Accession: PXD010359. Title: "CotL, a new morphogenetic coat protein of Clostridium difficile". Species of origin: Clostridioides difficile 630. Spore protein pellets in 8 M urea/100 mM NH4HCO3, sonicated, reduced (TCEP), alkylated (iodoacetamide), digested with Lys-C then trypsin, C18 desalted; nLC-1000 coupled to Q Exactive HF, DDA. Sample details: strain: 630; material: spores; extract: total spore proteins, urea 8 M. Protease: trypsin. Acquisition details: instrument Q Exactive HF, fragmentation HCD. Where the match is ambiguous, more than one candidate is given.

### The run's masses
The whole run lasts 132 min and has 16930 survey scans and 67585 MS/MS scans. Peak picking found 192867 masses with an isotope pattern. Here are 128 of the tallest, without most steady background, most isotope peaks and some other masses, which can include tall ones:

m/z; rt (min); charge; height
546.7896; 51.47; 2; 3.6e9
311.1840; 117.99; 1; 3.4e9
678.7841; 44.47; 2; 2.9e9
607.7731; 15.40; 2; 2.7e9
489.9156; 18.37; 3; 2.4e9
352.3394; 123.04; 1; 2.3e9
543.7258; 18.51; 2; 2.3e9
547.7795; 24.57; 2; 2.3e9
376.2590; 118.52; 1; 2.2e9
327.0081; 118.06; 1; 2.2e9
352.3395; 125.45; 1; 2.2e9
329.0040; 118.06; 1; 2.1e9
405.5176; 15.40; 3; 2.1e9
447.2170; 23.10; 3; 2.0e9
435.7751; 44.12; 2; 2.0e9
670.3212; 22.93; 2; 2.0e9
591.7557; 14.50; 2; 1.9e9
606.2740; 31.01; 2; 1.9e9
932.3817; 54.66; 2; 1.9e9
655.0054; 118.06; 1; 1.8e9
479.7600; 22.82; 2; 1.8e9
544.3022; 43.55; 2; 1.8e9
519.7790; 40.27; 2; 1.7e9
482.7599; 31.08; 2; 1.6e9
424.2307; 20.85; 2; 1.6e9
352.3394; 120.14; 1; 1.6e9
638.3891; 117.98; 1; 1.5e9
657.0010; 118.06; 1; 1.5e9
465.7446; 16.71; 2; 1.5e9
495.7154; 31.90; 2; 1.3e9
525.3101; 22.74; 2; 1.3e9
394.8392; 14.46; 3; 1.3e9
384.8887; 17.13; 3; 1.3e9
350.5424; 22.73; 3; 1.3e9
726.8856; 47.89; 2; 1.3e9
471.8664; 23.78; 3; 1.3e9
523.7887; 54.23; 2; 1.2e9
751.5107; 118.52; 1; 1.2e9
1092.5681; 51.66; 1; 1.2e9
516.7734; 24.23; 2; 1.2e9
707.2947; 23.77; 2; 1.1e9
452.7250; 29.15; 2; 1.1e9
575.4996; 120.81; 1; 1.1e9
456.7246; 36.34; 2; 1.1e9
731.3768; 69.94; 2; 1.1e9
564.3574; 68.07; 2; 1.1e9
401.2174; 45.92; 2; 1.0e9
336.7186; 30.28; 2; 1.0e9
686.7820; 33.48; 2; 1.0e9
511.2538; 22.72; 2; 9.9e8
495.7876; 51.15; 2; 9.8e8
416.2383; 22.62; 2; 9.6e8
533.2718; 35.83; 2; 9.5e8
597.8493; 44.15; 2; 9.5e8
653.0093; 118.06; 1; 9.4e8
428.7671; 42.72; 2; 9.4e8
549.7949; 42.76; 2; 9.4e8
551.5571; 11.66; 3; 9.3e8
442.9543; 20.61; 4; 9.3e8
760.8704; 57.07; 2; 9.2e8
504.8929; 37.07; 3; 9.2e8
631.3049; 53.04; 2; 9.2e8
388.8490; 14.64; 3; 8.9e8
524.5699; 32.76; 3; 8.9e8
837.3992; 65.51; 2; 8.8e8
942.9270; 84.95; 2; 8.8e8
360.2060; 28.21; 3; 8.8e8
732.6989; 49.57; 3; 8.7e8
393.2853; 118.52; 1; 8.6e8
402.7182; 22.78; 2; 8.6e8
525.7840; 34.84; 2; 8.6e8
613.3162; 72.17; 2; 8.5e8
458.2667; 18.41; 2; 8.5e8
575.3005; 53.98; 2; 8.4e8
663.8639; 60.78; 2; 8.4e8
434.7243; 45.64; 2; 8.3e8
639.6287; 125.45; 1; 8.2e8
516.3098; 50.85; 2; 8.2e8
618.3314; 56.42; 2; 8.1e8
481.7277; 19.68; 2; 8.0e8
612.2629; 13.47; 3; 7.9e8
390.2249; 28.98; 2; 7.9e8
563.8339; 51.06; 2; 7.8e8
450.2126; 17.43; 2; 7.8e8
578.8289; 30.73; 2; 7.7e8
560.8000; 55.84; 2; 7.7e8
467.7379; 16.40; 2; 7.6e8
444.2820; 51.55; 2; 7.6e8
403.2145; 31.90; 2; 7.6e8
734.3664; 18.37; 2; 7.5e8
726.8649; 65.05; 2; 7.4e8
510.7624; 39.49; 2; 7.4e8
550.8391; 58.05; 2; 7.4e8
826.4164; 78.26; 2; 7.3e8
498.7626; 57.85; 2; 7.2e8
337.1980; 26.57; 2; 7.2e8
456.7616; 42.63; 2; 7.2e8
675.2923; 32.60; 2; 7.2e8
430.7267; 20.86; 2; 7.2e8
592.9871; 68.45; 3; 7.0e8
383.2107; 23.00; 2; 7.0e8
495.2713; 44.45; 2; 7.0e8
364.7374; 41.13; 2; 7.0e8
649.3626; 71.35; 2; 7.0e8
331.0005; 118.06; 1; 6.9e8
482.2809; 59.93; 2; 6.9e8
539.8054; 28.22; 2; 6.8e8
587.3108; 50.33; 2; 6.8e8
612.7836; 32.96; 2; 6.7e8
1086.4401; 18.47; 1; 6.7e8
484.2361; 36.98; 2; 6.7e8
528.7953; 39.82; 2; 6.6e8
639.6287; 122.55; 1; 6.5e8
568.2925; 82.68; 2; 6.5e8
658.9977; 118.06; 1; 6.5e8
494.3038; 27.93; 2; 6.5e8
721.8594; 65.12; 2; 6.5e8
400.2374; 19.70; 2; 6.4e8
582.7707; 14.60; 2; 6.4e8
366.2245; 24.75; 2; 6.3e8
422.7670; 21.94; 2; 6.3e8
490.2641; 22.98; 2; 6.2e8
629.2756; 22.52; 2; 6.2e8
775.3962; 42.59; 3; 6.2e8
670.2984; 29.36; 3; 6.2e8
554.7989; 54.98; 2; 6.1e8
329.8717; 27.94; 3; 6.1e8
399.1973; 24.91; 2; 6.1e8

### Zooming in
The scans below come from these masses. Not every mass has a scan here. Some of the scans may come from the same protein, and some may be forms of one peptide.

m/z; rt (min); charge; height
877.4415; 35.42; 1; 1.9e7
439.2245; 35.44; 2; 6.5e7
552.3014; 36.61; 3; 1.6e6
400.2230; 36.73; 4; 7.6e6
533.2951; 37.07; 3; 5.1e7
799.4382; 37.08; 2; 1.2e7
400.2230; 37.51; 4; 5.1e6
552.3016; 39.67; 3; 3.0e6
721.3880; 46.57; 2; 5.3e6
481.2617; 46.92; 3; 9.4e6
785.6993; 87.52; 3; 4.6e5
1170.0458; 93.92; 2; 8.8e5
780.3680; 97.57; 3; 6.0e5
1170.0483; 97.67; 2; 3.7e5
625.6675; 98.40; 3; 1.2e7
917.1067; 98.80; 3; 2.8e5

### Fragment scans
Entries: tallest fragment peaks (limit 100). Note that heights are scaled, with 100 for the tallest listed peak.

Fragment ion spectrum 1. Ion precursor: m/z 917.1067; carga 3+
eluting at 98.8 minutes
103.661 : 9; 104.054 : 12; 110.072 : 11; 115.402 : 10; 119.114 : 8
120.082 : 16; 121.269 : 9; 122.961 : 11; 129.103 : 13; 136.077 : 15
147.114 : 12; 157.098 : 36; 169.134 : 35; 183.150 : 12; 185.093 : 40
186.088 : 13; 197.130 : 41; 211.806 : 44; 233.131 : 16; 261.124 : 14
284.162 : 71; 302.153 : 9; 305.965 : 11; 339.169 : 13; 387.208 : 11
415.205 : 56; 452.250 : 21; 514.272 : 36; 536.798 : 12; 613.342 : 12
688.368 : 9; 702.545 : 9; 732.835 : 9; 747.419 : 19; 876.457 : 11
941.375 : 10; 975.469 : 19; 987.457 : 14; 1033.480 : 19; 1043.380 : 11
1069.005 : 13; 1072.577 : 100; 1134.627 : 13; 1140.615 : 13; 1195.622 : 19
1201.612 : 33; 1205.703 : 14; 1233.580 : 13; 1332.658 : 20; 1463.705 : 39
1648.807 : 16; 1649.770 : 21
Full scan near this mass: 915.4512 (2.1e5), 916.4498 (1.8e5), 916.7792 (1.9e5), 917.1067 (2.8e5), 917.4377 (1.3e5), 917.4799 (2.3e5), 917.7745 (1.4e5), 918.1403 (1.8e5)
Matched peaks: 147.114 is y1; 747.419 is y6; 876.457 is y7; 1072.577 is y9; 536.798 is y9^2+; 1201.612 is y10; 1332.658 is y11; 1463.705 is y12; 1649.770 is y14; 1033.480 is y18^2+; 1069.005 is y19^2+; 1233.580 is y22^2+; 185.093 is b2; 284.162 is b3; 415.205 is b4; 514.272 is b5; 613.342 is b6; 987.457 is b10; 129.103 is y1-H2O; 157.098 is a2; 387.208 is a4; 169.134 is int. PV-CO; 197.130 is int. PV; 302.153 is int. GMI; 104.054 is immonium M; 120.082 is immonium F
Rank 1: SPVMVVADGMIGQ(deam)MMEPVEFRAPEK
Confidence: 0.85
Close rivals: none in contention
Source protein: Ferredoxin/flavodoxin oxidoreductase,alpha subunit (CD630_01160, Q18CK8)

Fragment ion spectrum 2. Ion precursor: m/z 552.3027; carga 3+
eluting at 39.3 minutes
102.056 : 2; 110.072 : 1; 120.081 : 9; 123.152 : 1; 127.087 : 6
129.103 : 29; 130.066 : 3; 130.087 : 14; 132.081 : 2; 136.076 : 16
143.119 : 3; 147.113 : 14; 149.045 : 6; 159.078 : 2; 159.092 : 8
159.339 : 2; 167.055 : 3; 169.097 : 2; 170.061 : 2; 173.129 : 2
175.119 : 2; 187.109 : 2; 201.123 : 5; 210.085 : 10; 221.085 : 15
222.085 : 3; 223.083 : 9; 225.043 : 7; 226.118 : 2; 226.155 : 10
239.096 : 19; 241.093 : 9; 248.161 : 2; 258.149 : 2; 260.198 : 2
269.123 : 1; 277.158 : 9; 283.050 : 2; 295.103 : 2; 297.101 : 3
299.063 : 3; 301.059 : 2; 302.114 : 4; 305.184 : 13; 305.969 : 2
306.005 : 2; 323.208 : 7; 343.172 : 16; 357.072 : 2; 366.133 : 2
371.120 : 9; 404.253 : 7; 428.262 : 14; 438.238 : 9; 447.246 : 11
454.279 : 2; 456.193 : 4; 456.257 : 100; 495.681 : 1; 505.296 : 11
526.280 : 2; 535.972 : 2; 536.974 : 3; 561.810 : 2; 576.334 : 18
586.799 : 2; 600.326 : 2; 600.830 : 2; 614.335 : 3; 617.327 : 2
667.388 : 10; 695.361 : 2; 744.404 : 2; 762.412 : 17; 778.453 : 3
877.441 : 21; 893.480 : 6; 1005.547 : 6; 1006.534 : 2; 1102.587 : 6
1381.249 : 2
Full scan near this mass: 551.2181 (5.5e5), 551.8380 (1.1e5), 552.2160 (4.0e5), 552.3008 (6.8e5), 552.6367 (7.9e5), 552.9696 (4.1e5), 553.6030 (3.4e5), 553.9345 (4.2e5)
Matched peaks: 147.113 is y1; 248.161 is y2; 305.184 is y3; 404.253 is y4; 505.296 is y5; 576.334 is y6; 762.412 is y7; 877.441 is y8; 1005.547 is y9; 1102.587 is y10; 600.326 is y11^2+; 343.172 is b2; 456.257 is b3; 277.158 is b4^2+; 778.453 is b6; 893.480 is b7; 447.246 is b7^2+; 129.103 is y1-H2O; 130.087 is y1-NH3; 744.404 is y7-H2O; 438.238 is b3-H2O; 617.327 is b10-H2O^2+; 695.361 is b12-H2O^2+; 428.262 is a3; 159.078 is int. GT; 173.129 is int. TV-CO; 201.123 is int. TV; 226.155 is int. PK; 302.114 is int. DW; 323.208 is int. PPK; 102.056 is immonium E; 159.092 is immonium W; 600.830 is y11^2+ M+1
Rank 1: (cam)-RELPPKDWATVGTK
Confidence: 0.70
Close rivals: none in contention
Source protein: Ferredoxin/flavodoxin oxidoreductase,alpha subunit (CD630_01160, Q18CK8), if the peptide is right

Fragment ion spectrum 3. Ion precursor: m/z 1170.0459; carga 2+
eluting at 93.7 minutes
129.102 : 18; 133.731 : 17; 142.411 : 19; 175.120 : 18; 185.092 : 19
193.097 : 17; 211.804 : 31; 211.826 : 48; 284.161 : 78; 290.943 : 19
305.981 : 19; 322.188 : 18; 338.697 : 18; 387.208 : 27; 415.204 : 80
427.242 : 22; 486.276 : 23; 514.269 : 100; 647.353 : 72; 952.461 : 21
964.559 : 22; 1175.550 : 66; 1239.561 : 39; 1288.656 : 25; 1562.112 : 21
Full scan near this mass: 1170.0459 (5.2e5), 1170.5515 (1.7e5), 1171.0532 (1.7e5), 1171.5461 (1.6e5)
Matched peaks: 175.120 is y1; 322.188 is y2; 647.353 is y5; 1239.561 is y10; 185.092 is b2; 284.161 is b3; 415.204 is b4; 514.269 is b5; 1175.550 is y10-CH4SO; 387.208 is a4; 486.276 is a5
Rank 1: SPVMVVADGMIGQM(ox)MEPVEFR
Confidence: 0.45
Close rivals: SPVMVVADGMIGQMM(ox)EPVEFR - 0.40
Source protein: Ferredoxin/flavodoxin oxidoreductase,alpha subunit (CD630_01160, Q18CK8)

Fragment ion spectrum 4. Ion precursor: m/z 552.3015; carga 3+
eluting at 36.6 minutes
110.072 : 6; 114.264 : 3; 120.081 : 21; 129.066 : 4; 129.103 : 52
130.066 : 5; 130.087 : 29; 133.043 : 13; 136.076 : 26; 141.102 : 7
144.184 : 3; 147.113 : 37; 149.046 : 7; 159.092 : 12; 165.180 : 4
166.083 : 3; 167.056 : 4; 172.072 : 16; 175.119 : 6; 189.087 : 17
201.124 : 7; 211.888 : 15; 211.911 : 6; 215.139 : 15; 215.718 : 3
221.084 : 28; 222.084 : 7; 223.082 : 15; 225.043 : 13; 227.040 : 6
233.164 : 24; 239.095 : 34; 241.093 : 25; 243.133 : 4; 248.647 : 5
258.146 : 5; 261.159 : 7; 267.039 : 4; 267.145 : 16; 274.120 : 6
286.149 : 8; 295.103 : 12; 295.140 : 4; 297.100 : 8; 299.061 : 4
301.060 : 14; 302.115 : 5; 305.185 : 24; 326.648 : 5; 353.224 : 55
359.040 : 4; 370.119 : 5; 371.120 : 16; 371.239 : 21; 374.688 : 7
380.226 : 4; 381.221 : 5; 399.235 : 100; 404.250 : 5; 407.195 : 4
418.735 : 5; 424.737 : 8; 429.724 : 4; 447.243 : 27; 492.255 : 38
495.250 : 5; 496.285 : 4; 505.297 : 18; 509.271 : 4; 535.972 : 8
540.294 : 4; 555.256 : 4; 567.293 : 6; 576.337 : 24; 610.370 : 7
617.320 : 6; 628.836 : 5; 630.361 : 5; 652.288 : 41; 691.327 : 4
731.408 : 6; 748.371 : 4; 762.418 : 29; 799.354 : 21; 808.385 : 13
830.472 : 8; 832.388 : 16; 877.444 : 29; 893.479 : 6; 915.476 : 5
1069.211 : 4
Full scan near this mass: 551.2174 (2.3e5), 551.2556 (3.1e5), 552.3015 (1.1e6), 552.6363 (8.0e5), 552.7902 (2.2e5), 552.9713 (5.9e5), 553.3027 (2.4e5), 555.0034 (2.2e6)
Matched peaks: 147.113 is y1; 305.185 is y3; 404.250 is y4; 505.297 is y5; 576.337 is y6; 762.418 is y7; 877.444 is y8; 628.836 is y11^2+; 286.149 is b2; 399.235 is b3; 496.285 is b4; 248.647 is b4^2+; 893.479 is b7; 447.243 is b7^2+; 540.294 is b8^2+; 129.103 is y1-H2O; 130.087 is y1-NH3; 381.221 is b3-H2O; 567.293 is b9-NH3^2+; 617.320 is b10-H2O^2+; 371.239 is a3; 258.146 is int. TVG; 380.226 is int. PPK(cam); 159.092 is immonium W
Rank 1: RELPPK(cam)DWATVGTK
Confidence: 0.75
Close rivals: none in contention
Source protein: Ferredoxin/flavodoxin oxidoreductase,alpha subunit (CD630_01160, Q18CK8), if the peptide is right

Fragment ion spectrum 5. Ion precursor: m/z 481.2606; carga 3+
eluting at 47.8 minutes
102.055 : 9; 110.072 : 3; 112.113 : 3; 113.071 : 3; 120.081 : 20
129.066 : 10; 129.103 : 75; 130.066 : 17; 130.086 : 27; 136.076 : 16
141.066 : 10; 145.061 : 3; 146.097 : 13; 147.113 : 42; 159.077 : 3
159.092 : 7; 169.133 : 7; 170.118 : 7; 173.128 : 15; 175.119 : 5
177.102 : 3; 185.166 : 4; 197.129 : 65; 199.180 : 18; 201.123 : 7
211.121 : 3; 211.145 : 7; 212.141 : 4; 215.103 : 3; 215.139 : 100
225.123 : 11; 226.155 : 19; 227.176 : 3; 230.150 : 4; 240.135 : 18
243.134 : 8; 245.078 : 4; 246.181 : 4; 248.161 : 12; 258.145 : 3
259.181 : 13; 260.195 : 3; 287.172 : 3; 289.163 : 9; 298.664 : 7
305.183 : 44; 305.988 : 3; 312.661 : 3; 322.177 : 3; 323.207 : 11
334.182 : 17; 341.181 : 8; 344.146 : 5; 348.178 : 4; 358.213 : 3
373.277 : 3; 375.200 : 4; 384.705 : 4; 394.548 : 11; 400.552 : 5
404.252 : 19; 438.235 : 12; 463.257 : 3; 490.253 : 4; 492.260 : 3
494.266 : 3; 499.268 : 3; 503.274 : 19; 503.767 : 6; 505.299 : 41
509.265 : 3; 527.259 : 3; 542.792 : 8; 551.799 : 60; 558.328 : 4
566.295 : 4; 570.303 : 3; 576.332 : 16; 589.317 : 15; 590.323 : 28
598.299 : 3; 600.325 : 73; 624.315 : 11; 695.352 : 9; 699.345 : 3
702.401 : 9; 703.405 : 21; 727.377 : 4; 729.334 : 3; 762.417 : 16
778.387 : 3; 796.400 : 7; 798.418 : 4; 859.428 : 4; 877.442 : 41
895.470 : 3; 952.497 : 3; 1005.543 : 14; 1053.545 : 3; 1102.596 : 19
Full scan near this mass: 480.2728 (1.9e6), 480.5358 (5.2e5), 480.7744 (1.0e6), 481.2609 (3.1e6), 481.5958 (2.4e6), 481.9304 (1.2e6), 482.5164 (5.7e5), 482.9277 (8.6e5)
Matched peaks: 147.113 is y1; 248.161 is y2; 305.183 is y3; 404.252 is y4; 505.299 is y5; 576.332 is y6; 762.417 is y7; 877.442 is y8; 1005.543 is y9; 503.274 is y9^2+; 1102.596 is y10; 551.799 is y10^2+; 600.325 is y11^2+; 400.552 is y11^3+; 243.134 is b2; 129.103 is y1-H2O; 130.086 is y1-NH3; 230.150 is y2-H2O; 287.172 is y3-H2O; 558.328 is y6-H2O; 859.428 is y8-H2O; 494.266 is y9-H2O^2+; 542.792 is y10-H2O^2+; 225.123 is b2-H2O; 322.177 is b3-H2O; 102.055 is a1; 215.139 is a2; 141.066 is int. GT-H2O; 159.077 is int. GT; 173.128 is int. TV-CO; 201.123 is int. TV; 211.145 is int. LP; 226.155 is int. PK; 323.207 is int. PPK; 341.181 is int. PKD; 438.235 is int. PPKD; 527.259 is int. PKDW; 598.299 is int. PKDWA; 624.315 is int. PPKDW; 695.352 is int. PPKDWA; 699.345 is int. PKDWAT; 159.092 is immonium W
Rank 1: ELPPKDWATVGTK
Confidence: 0.99
Close rivals: none in contention
Source protein: Ferredoxin/flavodoxin oxidoreductase,alpha subunit (CD630_01160, Q18CK8)
Probable co-eluting peptide: GSLIVDEVK [z=2] - 145.061 is b2; 246.181 is y2; 258.145 is b3; 490.253 is y4; 589.317 is y5; 702.401 is y6

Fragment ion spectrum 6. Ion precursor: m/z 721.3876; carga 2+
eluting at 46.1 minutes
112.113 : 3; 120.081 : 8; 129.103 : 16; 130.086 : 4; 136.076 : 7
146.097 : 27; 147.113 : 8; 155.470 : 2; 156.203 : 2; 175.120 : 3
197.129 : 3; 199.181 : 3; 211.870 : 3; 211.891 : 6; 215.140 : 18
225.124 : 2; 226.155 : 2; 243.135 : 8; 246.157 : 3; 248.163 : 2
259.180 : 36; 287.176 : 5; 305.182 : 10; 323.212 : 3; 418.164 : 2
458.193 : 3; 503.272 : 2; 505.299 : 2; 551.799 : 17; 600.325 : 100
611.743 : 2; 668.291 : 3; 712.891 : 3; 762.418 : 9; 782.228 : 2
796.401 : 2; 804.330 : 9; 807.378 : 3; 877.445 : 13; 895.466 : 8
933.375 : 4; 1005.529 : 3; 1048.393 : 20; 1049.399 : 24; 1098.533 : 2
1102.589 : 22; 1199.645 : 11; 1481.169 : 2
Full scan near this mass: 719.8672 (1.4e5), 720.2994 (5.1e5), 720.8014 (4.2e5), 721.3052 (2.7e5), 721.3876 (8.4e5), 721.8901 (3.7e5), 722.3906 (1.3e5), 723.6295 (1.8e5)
The same neutral mass as scan 5, at another charge, but 2 min earlier. The peaks in common include that scan's y5, y7, y8, y9, y9^2+, y10, y10^2+ and y11^2+.
Matched peaks: 147.113 is y1; 248.163 is y2; 305.182 is y3; 505.299 is y5; 762.418 is y7; 877.445 is y8; 1005.529 is y9; 503.272 is y9^2+; 1102.589 is y10; 551.799 is y10^2+; 1199.645 is y11; 600.325 is y11^2+; 243.135 is b2; 129.103 is y1-H2O; 130.086 is y1-NH3; 287.176 is y3-H2O; 225.124 is b2-H2O; 215.140 is a2; 226.155 is int. PK
Rank 1: ELPPKDWATVGTK
Confidence: 0.99
Close rivals: none in contention
Source protein: Ferredoxin/flavodoxin oxidoreductase,alpha subunit (CD630_01160, Q18CK8)

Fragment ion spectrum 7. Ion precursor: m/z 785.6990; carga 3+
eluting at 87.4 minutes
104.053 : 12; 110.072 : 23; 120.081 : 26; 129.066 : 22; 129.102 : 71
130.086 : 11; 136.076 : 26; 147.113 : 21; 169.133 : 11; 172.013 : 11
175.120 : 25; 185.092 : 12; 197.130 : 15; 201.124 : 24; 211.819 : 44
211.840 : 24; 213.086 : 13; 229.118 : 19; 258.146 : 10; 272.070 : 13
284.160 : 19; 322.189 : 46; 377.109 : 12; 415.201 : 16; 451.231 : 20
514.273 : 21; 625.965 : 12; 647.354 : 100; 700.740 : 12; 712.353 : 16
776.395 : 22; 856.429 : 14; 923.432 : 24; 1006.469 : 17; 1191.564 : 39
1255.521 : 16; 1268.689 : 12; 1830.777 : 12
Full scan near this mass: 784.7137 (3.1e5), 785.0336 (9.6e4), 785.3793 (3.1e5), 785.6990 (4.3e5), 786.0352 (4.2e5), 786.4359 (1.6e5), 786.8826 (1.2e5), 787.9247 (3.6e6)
Relative to scan 1, the neutral mass is about 394.22 Da lighter. Shared peaks include scan 1's b2, b3, b4 and b5.
Matched peaks: 175.120 is y1; 322.189 is y2; 451.231 is y3; 647.354 is y5; 776.395 is y6; 923.432 is y7; 185.092 is b2; 284.160 is b3; 415.201 is b4; 514.273 is b5; 856.429 is b9; 1006.469 is y8-CH4SO; 169.133 is int. PV-CO; 197.130 is int. PV; 201.124 is int. VE-CO; 229.118 is int. VE; 104.053 is immonium M; 120.081 is immonium F
Rank 1: SPVMVVADGMIGQM(ox)M(ox)EPVEFR
Confidence: 0.70
Close rivals: SPVMVVADGM(ox)IGQMM(ox)EPVEFR - 0.30
Source protein: Ferredoxin/flavodoxin oxidoreductase,alpha subunit (CD630_01160, Q18CK8)

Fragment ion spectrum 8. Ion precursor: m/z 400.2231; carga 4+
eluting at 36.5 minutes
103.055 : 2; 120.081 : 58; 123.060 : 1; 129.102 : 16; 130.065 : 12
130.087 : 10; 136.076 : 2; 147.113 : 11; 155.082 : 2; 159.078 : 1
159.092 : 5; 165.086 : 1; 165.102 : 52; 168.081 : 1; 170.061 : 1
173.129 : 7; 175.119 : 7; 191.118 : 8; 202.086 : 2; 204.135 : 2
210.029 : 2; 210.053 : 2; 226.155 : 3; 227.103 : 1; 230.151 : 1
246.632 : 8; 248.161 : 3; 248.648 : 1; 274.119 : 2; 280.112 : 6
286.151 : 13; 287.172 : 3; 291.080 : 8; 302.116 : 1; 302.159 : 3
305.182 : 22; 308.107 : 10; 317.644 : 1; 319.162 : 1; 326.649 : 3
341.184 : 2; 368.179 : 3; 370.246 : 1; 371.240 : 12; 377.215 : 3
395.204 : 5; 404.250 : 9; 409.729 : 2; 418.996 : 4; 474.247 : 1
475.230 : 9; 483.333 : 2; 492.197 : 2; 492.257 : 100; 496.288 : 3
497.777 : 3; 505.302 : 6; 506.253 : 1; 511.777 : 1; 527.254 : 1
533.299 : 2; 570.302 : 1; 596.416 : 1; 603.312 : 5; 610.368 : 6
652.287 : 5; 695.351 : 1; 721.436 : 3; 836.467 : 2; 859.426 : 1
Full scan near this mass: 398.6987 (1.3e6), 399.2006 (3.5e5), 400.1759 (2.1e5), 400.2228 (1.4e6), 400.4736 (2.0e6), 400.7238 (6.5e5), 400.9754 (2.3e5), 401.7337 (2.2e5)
Compared with scan 6, this peptide measures about 156.10 Da heavier. The peaks in common include scan 6's y1, y2, y3 and y5.
Matched peaks: 147.113 is y1; 248.161 is y2; 305.182 is y3; 404.250 is y4; 505.302 is y5; 286.151 is b2; 496.288 is b4; 248.648 is b4^2+; 721.436 is b6; 836.467 is b7; 511.777 is b8^2+; 129.102 is y1-H2O; 130.087 is y1-NH3; 230.151 is y2-H2O; 287.172 is y3-H2O; 859.426 is y8-H2O; 191.118 is b3-H2O^2+; 409.729 is b7-H2O^2+; 371.240 is a3; 533.299 is parent^3+; 341.184 is int. PKD; 695.351 is int. PPKDWA; 159.092 is immonium W
Rank 1: RELPPKDWATVGTK
Confidence: 0.99
Close rivals: none in contention
Source protein: Ferredoxin/flavodoxin oxidoreductase,alpha subunit (CD630_01160, Q18CK8)

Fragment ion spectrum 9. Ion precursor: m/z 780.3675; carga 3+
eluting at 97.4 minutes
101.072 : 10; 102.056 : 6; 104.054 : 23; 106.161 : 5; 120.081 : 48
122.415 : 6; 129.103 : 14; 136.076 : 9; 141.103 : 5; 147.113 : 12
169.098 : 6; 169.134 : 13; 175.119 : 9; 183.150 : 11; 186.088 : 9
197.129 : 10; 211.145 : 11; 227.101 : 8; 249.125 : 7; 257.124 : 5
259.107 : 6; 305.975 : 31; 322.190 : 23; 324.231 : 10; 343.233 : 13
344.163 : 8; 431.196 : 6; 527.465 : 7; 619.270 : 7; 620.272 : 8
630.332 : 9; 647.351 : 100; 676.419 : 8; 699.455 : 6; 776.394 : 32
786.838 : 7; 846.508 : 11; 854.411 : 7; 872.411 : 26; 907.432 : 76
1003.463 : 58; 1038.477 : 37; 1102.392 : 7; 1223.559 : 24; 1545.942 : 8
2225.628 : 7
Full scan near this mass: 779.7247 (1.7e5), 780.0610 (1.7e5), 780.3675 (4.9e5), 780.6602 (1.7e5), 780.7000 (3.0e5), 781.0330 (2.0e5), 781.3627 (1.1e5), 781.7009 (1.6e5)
Matched peaks: 175.119 is y1; 322.190 is y2; 647.351 is y5; 776.394 is y6; 907.432 is y7; 1038.477 is y8; 1223.559 is y10; 431.196 is b4; 872.411 is b9; 1003.463 is b10; 630.332 is y5-NH3; 854.411 is b9-H2O; 169.134 is int. PV-CO; 186.088 is int. GQ; 197.129 is int. PV; 227.101 is int. EP; 344.163 is int. PVM(ox); 101.072 is immonium Q; 102.056 is immonium E; 104.054 is immonium M; 120.081 is immonium F
Rank 1: SPVM(ox)VVADGMIGQMMEPVEFR
Confidence: 0.99
Close rivals: none in contention
Source protein: Ferredoxin/flavodoxin oxidoreductase,alpha subunit (CD630_01160, Q18CK8)

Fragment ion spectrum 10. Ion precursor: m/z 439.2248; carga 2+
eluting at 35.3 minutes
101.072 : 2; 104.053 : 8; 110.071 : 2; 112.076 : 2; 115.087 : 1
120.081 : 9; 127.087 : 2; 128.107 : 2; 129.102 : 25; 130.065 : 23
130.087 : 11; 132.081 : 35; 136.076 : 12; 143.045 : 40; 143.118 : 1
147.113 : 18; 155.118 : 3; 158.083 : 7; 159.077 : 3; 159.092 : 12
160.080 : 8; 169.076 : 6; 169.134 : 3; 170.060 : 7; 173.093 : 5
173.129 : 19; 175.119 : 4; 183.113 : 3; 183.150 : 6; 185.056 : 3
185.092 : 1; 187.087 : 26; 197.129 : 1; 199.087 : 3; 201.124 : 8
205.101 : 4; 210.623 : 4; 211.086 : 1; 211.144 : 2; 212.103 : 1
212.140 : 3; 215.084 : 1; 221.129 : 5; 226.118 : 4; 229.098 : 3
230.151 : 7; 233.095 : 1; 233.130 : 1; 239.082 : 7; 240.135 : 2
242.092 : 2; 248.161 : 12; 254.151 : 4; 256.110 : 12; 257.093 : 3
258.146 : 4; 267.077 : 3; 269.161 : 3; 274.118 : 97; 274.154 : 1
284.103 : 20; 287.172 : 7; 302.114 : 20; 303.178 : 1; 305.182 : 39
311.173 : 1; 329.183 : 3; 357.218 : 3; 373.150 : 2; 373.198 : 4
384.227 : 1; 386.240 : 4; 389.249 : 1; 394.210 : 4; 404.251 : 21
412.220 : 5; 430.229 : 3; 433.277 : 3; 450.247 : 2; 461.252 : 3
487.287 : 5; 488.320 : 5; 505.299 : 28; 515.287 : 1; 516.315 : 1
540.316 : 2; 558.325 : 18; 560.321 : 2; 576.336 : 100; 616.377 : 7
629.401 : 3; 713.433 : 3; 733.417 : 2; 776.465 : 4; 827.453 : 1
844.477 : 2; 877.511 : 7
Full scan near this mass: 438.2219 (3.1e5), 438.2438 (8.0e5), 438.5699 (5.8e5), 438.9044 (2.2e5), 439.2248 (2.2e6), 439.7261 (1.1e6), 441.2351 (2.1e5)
Compared with scan 5, the neutral mass is about 564.32 Da lighter. Recurring here: that scan's y1, y2, y3, y4, y5 and y6.
Matched peaks: 147.113 is y1; 248.161 is y2; 305.182 is y3; 404.251 is y4; 505.299 is y5; 576.336 is y6; 302.114 is b2; 373.150 is b3; 129.102 is y1-H2O; 130.087 is y1-NH3; 230.151 is y2-H2O; 287.172 is y3-H2O; 386.240 is y4-H2O; 487.287 is y5-H2O; 558.325 is y6-H2O; 373.198 is y7-NH3^2+; 284.103 is b2-H2O; 274.118 is a2; 159.077 is int. GT; 173.093 is int. AT; 173.129 is int. TV-CO; 183.113 is int. TV-H2O; 201.124 is int. TV; 240.135 is int. TVG-H2O; 258.146 is int. TVG; 329.183 is int. ATVG; 159.092 is immonium W
Rank 1: DWATVGTK
Confidence: 0.99
Close rivals: none in contention
Source protein: Ferredoxin/flavodoxin oxidoreductase,alpha subunit (CD630_01160, Q18CK8)

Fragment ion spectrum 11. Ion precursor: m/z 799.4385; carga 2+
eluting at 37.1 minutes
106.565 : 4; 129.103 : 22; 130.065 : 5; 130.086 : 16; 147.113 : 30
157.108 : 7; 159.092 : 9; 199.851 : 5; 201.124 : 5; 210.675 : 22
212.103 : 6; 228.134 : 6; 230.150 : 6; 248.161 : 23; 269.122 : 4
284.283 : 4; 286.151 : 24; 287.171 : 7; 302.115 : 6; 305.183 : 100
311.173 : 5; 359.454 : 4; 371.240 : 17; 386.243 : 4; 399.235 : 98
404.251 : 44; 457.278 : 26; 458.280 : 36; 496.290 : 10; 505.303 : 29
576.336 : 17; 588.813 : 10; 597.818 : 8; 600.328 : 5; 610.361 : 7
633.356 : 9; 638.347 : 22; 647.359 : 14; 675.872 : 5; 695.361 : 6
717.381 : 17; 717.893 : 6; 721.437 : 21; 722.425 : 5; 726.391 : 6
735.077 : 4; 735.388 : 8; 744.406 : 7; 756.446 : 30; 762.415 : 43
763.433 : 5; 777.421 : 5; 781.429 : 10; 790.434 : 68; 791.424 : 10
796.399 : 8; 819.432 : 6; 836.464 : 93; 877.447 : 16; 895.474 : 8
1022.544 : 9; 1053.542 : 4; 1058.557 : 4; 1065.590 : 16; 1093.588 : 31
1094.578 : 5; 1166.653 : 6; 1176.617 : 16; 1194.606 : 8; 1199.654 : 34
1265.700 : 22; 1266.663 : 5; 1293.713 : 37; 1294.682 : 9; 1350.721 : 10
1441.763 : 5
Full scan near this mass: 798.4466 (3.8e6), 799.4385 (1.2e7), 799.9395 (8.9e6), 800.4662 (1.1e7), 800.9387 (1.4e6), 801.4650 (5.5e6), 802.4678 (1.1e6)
Same neutral mass as scan 8, in a different charge state. Shared peaks include that scan's b4, b6, b7, y1, y2, y3, y4 and y5.
Matched peaks: 147.113 is y1; 248.161 is y2; 305.183 is y3; 404.251 is y4; 505.303 is y5; 576.336 is y6; 762.415 is y7; 877.447 is y8; 1199.654 is y11; 600.328 is y11^2+; 1441.763 is y13; 286.151 is b2; 399.235 is b3; 496.290 is b4; 721.437 is b6; 836.464 is b7; 1022.544 is b8; 1093.588 is b9; 597.818 is b10^2+; 1293.713 is b11; 647.359 is b11^2+; 1350.721 is b12; 726.391 is b13^2+; 129.103 is y1-H2O; 130.086 is y1-NH3; 230.150 is y2-H2O; 287.171 is y3-H2O; 386.243 is y4-H2O; 744.406 is y7-H2O; 269.122 is b2-NH3; 819.432 is b7-NH3; 1176.617 is b10-H2O; 588.813 is b10-H2O^2+; 638.347 is b11-H2O^2+; 717.381 is b13-H2O^2+; 371.240 is a3; 1065.590 is a9; 1265.700 is a11; 790.434 is parent-H2O^2+; 201.124 is int. TV; 302.115 is int. DW; 159.092 is immonium W
Rank 1: RELPPKDWATVGTK
Confidence: 0.99
Close rivals: none in contention
Source protein: Ferredoxin/flavodoxin oxidoreductase,alpha subunit (CD630_01160, Q18CK8)

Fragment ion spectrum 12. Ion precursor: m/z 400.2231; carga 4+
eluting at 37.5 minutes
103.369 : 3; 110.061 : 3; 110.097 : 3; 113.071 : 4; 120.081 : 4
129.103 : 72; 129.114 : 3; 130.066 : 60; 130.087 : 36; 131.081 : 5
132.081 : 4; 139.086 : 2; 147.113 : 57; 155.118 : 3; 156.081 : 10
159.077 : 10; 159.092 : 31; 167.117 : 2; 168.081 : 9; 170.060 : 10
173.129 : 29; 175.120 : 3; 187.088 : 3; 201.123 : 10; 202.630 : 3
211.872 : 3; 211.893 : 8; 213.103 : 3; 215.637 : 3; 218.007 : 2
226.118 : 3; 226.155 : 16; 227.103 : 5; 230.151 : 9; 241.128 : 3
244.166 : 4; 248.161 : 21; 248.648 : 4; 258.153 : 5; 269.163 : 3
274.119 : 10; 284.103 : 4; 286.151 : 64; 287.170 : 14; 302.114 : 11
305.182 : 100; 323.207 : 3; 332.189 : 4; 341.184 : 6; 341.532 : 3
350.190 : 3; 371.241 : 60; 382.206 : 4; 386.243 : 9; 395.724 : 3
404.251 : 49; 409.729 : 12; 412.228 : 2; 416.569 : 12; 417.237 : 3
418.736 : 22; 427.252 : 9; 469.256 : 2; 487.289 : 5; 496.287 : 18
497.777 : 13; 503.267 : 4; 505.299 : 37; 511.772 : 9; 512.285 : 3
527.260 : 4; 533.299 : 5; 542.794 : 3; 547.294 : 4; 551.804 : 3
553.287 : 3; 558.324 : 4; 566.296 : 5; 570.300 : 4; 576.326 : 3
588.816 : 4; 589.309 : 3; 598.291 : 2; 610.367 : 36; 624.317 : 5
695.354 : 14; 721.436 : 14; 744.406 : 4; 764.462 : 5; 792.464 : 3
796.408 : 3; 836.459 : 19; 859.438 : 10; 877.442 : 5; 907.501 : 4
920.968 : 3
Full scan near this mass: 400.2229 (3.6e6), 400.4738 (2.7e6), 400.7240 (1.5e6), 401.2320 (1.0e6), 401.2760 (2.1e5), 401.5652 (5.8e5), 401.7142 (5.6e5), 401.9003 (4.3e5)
The same precursor as scan 8. Recurring here: scan 8's b6, b7, b8^2+, y1, y2, y3, y4 and y5.
Matched peaks: 147.113 is y1; 248.161 is y2; 305.182 is y3; 404.251 is y4; 202.630 is y4^2+; 505.299 is y5; 877.442 is y8; 503.267 is y9^2+; 551.804 is y10^2+; 286.151 is b2; 496.287 is b4; 248.648 is b4^2+; 721.436 is b6; 836.459 is b7; 418.736 is b7^2+; 511.772 is b8^2+; 547.294 is b9^2+; 129.103 is y1-H2O; 130.087 is y1-NH3; 230.151 is y2-H2O; 287.170 is y3-H2O; 386.243 is y4-H2O; 487.289 is y5-H2O; 558.324 is y6-H2O; 744.406 is y7-H2O; 859.438 is y8-H2O; 542.794 is y10-H2O^2+; 382.206 is b3-NH3; 409.729 is b7-H2O^2+; 588.816 is b10-H2O^2+; 589.309 is b10-NH3^2+; 129.114 is a1; 258.153 is a2; 371.241 is a3; 395.724 is parent-H2O^4+; 533.299 is parent^3+; 131.081 is int. GT-CO; 159.077 is int. GT; 173.129 is int. TV-CO; 201.123 is int. TV; 226.155 is int. PK; 274.119 is int. DW-CO; 302.114 is int. DW; 323.207 is int. PPK; 341.184 is int. PKD; 527.260 is int. PKDW; 624.317 is int. PPKDW; 695.354 is int. PPKDWA; 159.092 is immonium W
Rank 1: RELPPKDWATVGTK
Confidence: 0.99
Close rivals: none in contention
Source protein: Ferredoxin/flavodoxin oxidoreductase,alpha subunit (CD630_01160, Q18CK8)

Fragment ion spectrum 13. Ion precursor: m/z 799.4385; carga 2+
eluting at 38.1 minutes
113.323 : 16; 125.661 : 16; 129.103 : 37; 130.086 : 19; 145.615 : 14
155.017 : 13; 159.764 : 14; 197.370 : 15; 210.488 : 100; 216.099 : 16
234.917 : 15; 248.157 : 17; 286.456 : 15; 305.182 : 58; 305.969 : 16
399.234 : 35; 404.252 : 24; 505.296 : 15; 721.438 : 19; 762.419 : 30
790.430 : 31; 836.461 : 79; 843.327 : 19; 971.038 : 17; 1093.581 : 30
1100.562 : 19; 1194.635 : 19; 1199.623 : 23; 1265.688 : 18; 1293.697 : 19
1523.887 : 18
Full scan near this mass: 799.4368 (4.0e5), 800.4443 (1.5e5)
Same precursor as scan 11. The peaks in common include scan 11's b7, b9, b11, y2, y3, y4, y5 and y7.
Matched peaks: 248.157 is y2; 305.182 is y3; 404.252 is y4; 505.296 is y5; 762.419 is y7; 1199.623 is y11; 399.234 is b3; 721.438 is b6; 836.461 is b7; 1093.581 is b9; 1194.635 is b10; 1293.697 is b11; 129.103 is y1-H2O; 130.086 is y1-NH3; 790.430 is parent-H2O^2+
Rank 1: RELPPKDWATVGTK
Confidence: 0.99
Close rivals: none in contention
Source protein: Ferredoxin/flavodoxin oxidoreductase,alpha subunit (CD630_01160, Q18CK8)

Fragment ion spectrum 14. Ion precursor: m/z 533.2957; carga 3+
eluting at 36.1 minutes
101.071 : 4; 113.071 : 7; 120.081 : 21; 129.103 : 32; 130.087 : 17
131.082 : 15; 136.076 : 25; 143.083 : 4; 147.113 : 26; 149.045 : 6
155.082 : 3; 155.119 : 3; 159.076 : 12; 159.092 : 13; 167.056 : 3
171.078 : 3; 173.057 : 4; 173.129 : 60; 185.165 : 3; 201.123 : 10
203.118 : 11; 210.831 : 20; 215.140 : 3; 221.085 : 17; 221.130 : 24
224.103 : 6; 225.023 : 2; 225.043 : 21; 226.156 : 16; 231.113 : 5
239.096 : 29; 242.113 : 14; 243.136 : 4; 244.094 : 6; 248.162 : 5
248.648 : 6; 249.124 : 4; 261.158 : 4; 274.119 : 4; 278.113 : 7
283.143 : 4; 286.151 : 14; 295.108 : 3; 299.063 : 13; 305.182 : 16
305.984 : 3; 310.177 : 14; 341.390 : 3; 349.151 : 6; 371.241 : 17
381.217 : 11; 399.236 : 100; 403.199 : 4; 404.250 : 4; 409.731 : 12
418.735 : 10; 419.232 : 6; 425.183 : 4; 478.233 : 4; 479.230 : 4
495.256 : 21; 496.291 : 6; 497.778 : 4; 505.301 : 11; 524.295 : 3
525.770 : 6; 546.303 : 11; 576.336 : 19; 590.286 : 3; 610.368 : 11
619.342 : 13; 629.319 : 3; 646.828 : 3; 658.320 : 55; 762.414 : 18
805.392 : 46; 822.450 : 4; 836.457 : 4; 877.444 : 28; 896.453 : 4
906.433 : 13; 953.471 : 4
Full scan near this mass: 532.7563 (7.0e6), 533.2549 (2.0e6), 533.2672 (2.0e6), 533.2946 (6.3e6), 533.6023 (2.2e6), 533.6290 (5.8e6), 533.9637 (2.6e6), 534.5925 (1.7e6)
The same neutral mass as scan 8, at another charge and at about the same time. Recurring here: that scan's b4, b4^2+, b7, y1, y2, y3, y4 and y5.
Matched peaks: 147.113 is y1; 248.162 is y2; 305.182 is y3; 404.250 is y4; 505.301 is y5; 576.336 is y6; 762.414 is y7; 877.444 is y8; 286.151 is b2; 399.236 is b3; 496.291 is b4; 248.648 is b4^2+; 836.457 is b7; 418.735 is b7^2+; 129.103 is y1-H2O; 130.087 is y1-NH3; 409.731 is b7-H2O^2+; 371.241 is a3; 159.092 is immonium W
Rank 1: RELPPKDWATVGTK
Confidence: 0.99
Close rivals: none in contention
Source protein: Ferredoxin/flavodoxin oxidoreductase,alpha subunit (CD630_01160, Q18CK8)

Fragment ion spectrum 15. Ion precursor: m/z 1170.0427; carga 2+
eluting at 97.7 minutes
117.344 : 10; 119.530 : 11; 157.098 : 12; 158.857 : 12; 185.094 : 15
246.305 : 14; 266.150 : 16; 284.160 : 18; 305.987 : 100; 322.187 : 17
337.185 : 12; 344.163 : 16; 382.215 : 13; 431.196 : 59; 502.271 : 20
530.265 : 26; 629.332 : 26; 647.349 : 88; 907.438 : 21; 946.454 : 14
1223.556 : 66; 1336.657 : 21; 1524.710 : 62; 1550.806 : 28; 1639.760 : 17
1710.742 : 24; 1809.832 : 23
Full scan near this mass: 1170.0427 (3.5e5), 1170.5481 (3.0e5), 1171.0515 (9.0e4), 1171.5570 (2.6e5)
The same neutral mass as scan 9, at another charge and at about the same time. Shared peaks include that scan's b4, y2, y5, y7 and y10.
Matched peaks: 322.187 is y2; 647.349 is y5; 907.438 is y7; 1223.556 is y10; 1336.657 is y11; 1524.710 is y13; 1809.832 is y16; 185.094 is b2; 284.160 is b3; 431.196 is b4; 530.265 is b5; 629.332 is b6; 946.454 is y17-NH3^2+; 266.150 is b3-H2O; 157.098 is a2; 502.271 is a5; 344.163 is int. PVM(ox)
Rank 1: SPVM(ox)VVADGMIGQMMEPVEFR
Confidence: 0.90
Close rivals: none in contention
Source protein: Ferredoxin/flavodoxin oxidoreductase,alpha subunit (CD630_01160, Q18CK8)

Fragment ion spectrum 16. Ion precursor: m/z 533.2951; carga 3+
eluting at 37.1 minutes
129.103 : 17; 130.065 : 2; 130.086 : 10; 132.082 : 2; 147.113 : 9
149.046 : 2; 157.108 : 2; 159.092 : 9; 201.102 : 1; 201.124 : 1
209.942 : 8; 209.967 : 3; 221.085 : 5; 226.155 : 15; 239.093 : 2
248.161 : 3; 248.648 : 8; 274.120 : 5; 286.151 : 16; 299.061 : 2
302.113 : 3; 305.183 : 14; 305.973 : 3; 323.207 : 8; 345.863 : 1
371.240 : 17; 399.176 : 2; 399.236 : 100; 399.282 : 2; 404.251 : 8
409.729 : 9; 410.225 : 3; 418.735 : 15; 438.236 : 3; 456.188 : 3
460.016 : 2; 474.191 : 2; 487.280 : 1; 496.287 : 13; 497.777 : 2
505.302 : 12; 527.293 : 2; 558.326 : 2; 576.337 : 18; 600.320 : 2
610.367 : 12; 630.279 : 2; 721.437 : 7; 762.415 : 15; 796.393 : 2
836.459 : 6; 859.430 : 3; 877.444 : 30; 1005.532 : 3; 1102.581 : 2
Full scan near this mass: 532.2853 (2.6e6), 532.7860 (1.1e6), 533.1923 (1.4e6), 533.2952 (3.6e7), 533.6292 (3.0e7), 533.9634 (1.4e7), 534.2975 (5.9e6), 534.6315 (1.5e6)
Same neutral mass as scan 8, in a different charge state. The peaks in common include that scan's b4^2+, b6, b7, y1, y2, y3, y4 and y5.
Matched peaks: 147.113 is y1; 248.161 is y2; 305.183 is y3; 404.251 is y4; 505.302 is y5; 576.337 is y6; 762.415 is y7; 877.444 is y8; 1005.532 is y9; 1102.581 is y10; 600.320 is y11^2+; 286.151 is b2; 399.236 is b3; 496.287 is b4; 248.648 is b4^2+; 721.437 is b6; 836.459 is b7; 418.735 is b7^2+; 129.103 is y1-H2O; 130.086 is y1-NH3; 558.326 is y6-H2O; 859.430 is y8-H2O; 409.729 is b7-H2O^2+; 410.225 is b7-NH3^2+; 371.240 is a3; 527.293 is parent-H2O^3+; 201.124 is int. TV; 226.155 is int. PK; 274.120 is int. DW-CO; 302.113 is int. DW; 323.207 is int. PPK; 438.236 is int. PPKD; 159.092 is immonium W
Rank 1: RELPPKDWATVGTK
Confidence: 0.99
Close rivals: none in contention
Source protein: Ferredoxin/flavodoxin oxidoreductase,alpha subunit (CD630_01160, Q18CK8)

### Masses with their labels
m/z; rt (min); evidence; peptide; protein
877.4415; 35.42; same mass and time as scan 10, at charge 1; DWATVGTK; Ferredoxin/flavodoxin oxidoreductase,alpha subunit (Q18CK8)
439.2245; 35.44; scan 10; DWATVGTK; Ferredoxin/flavodoxin oxidoreductase,alpha subunit (Q18CK8)
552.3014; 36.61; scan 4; RELPPK(cam)DWATVGTK (uncertain); Ferredoxin/flavodoxin oxidoreductase,alpha subunit (Q18CK8), if the peptide is right
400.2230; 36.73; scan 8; RELPPKDWATVGTK; Ferredoxin/flavodoxin oxidoreductase,alpha subunit (Q18CK8)
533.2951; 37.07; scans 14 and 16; RELPPKDWATVGTK; Ferredoxin/flavodoxin oxidoreductase,alpha subunit (Q18CK8)
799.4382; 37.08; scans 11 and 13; RELPPKDWATVGTK; Ferredoxin/flavodoxin oxidoreductase,alpha subunit (Q18CK8)
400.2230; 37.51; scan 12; RELPPKDWATVGTK; Ferredoxin/flavodoxin oxidoreductase,alpha subunit (Q18CK8)
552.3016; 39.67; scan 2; (cam)-RELPPKDWATVGTK (uncertain); Ferredoxin/flavodoxin oxidoreductase,alpha subunit (Q18CK8), if the peptide is right
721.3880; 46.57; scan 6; ELPPKDWATVGTK; Ferredoxin/flavodoxin oxidoreductase,alpha subunit (Q18CK8)
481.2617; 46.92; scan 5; ELPPKDWATVGTK; Ferredoxin/flavodoxin oxidoreductase,alpha subunit (Q18CK8)
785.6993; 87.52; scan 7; SPVMVVADGMIGQM(ox)M(ox)EPVEFR (site uncertain); Ferredoxin/flavodoxin oxidoreductase,alpha subunit (Q18CK8)
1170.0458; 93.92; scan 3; SPVMVVADGMIGQM(ox)MEPVEFR (site uncertain); Ferredoxin/flavodoxin oxidoreductase,alpha subunit (Q18CK8)
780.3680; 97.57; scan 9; SPVM(ox)VVADGMIGQMMEPVEFR; Ferredoxin/flavodoxin oxidoreductase,alpha subunit (Q18CK8)
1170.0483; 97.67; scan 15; SPVM(ox)VVADGMIGQMMEPVEFR; Ferredoxin/flavodoxin oxidoreductase,alpha subunit (Q18CK8)
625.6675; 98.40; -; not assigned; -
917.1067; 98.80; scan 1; SPVMVVADGMIGQ(deam)MMEPVEFRAPEK; Ferredoxin/flavodoxin oxidoreductase,alpha subunit (Q18CK8)

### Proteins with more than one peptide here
- Scans 1, 3, 5, 6, 7, 8, 9, 10, 11, 12, 13, 14, 15 and 16: 5 peptides of Ferredoxin/flavodoxin oxidoreductase,alpha subunit (CD630_01160, Q18CK8). These scans cover residues 162-186 and 188-201 of its 359 residues. Scans 2 and 4 may belong here too.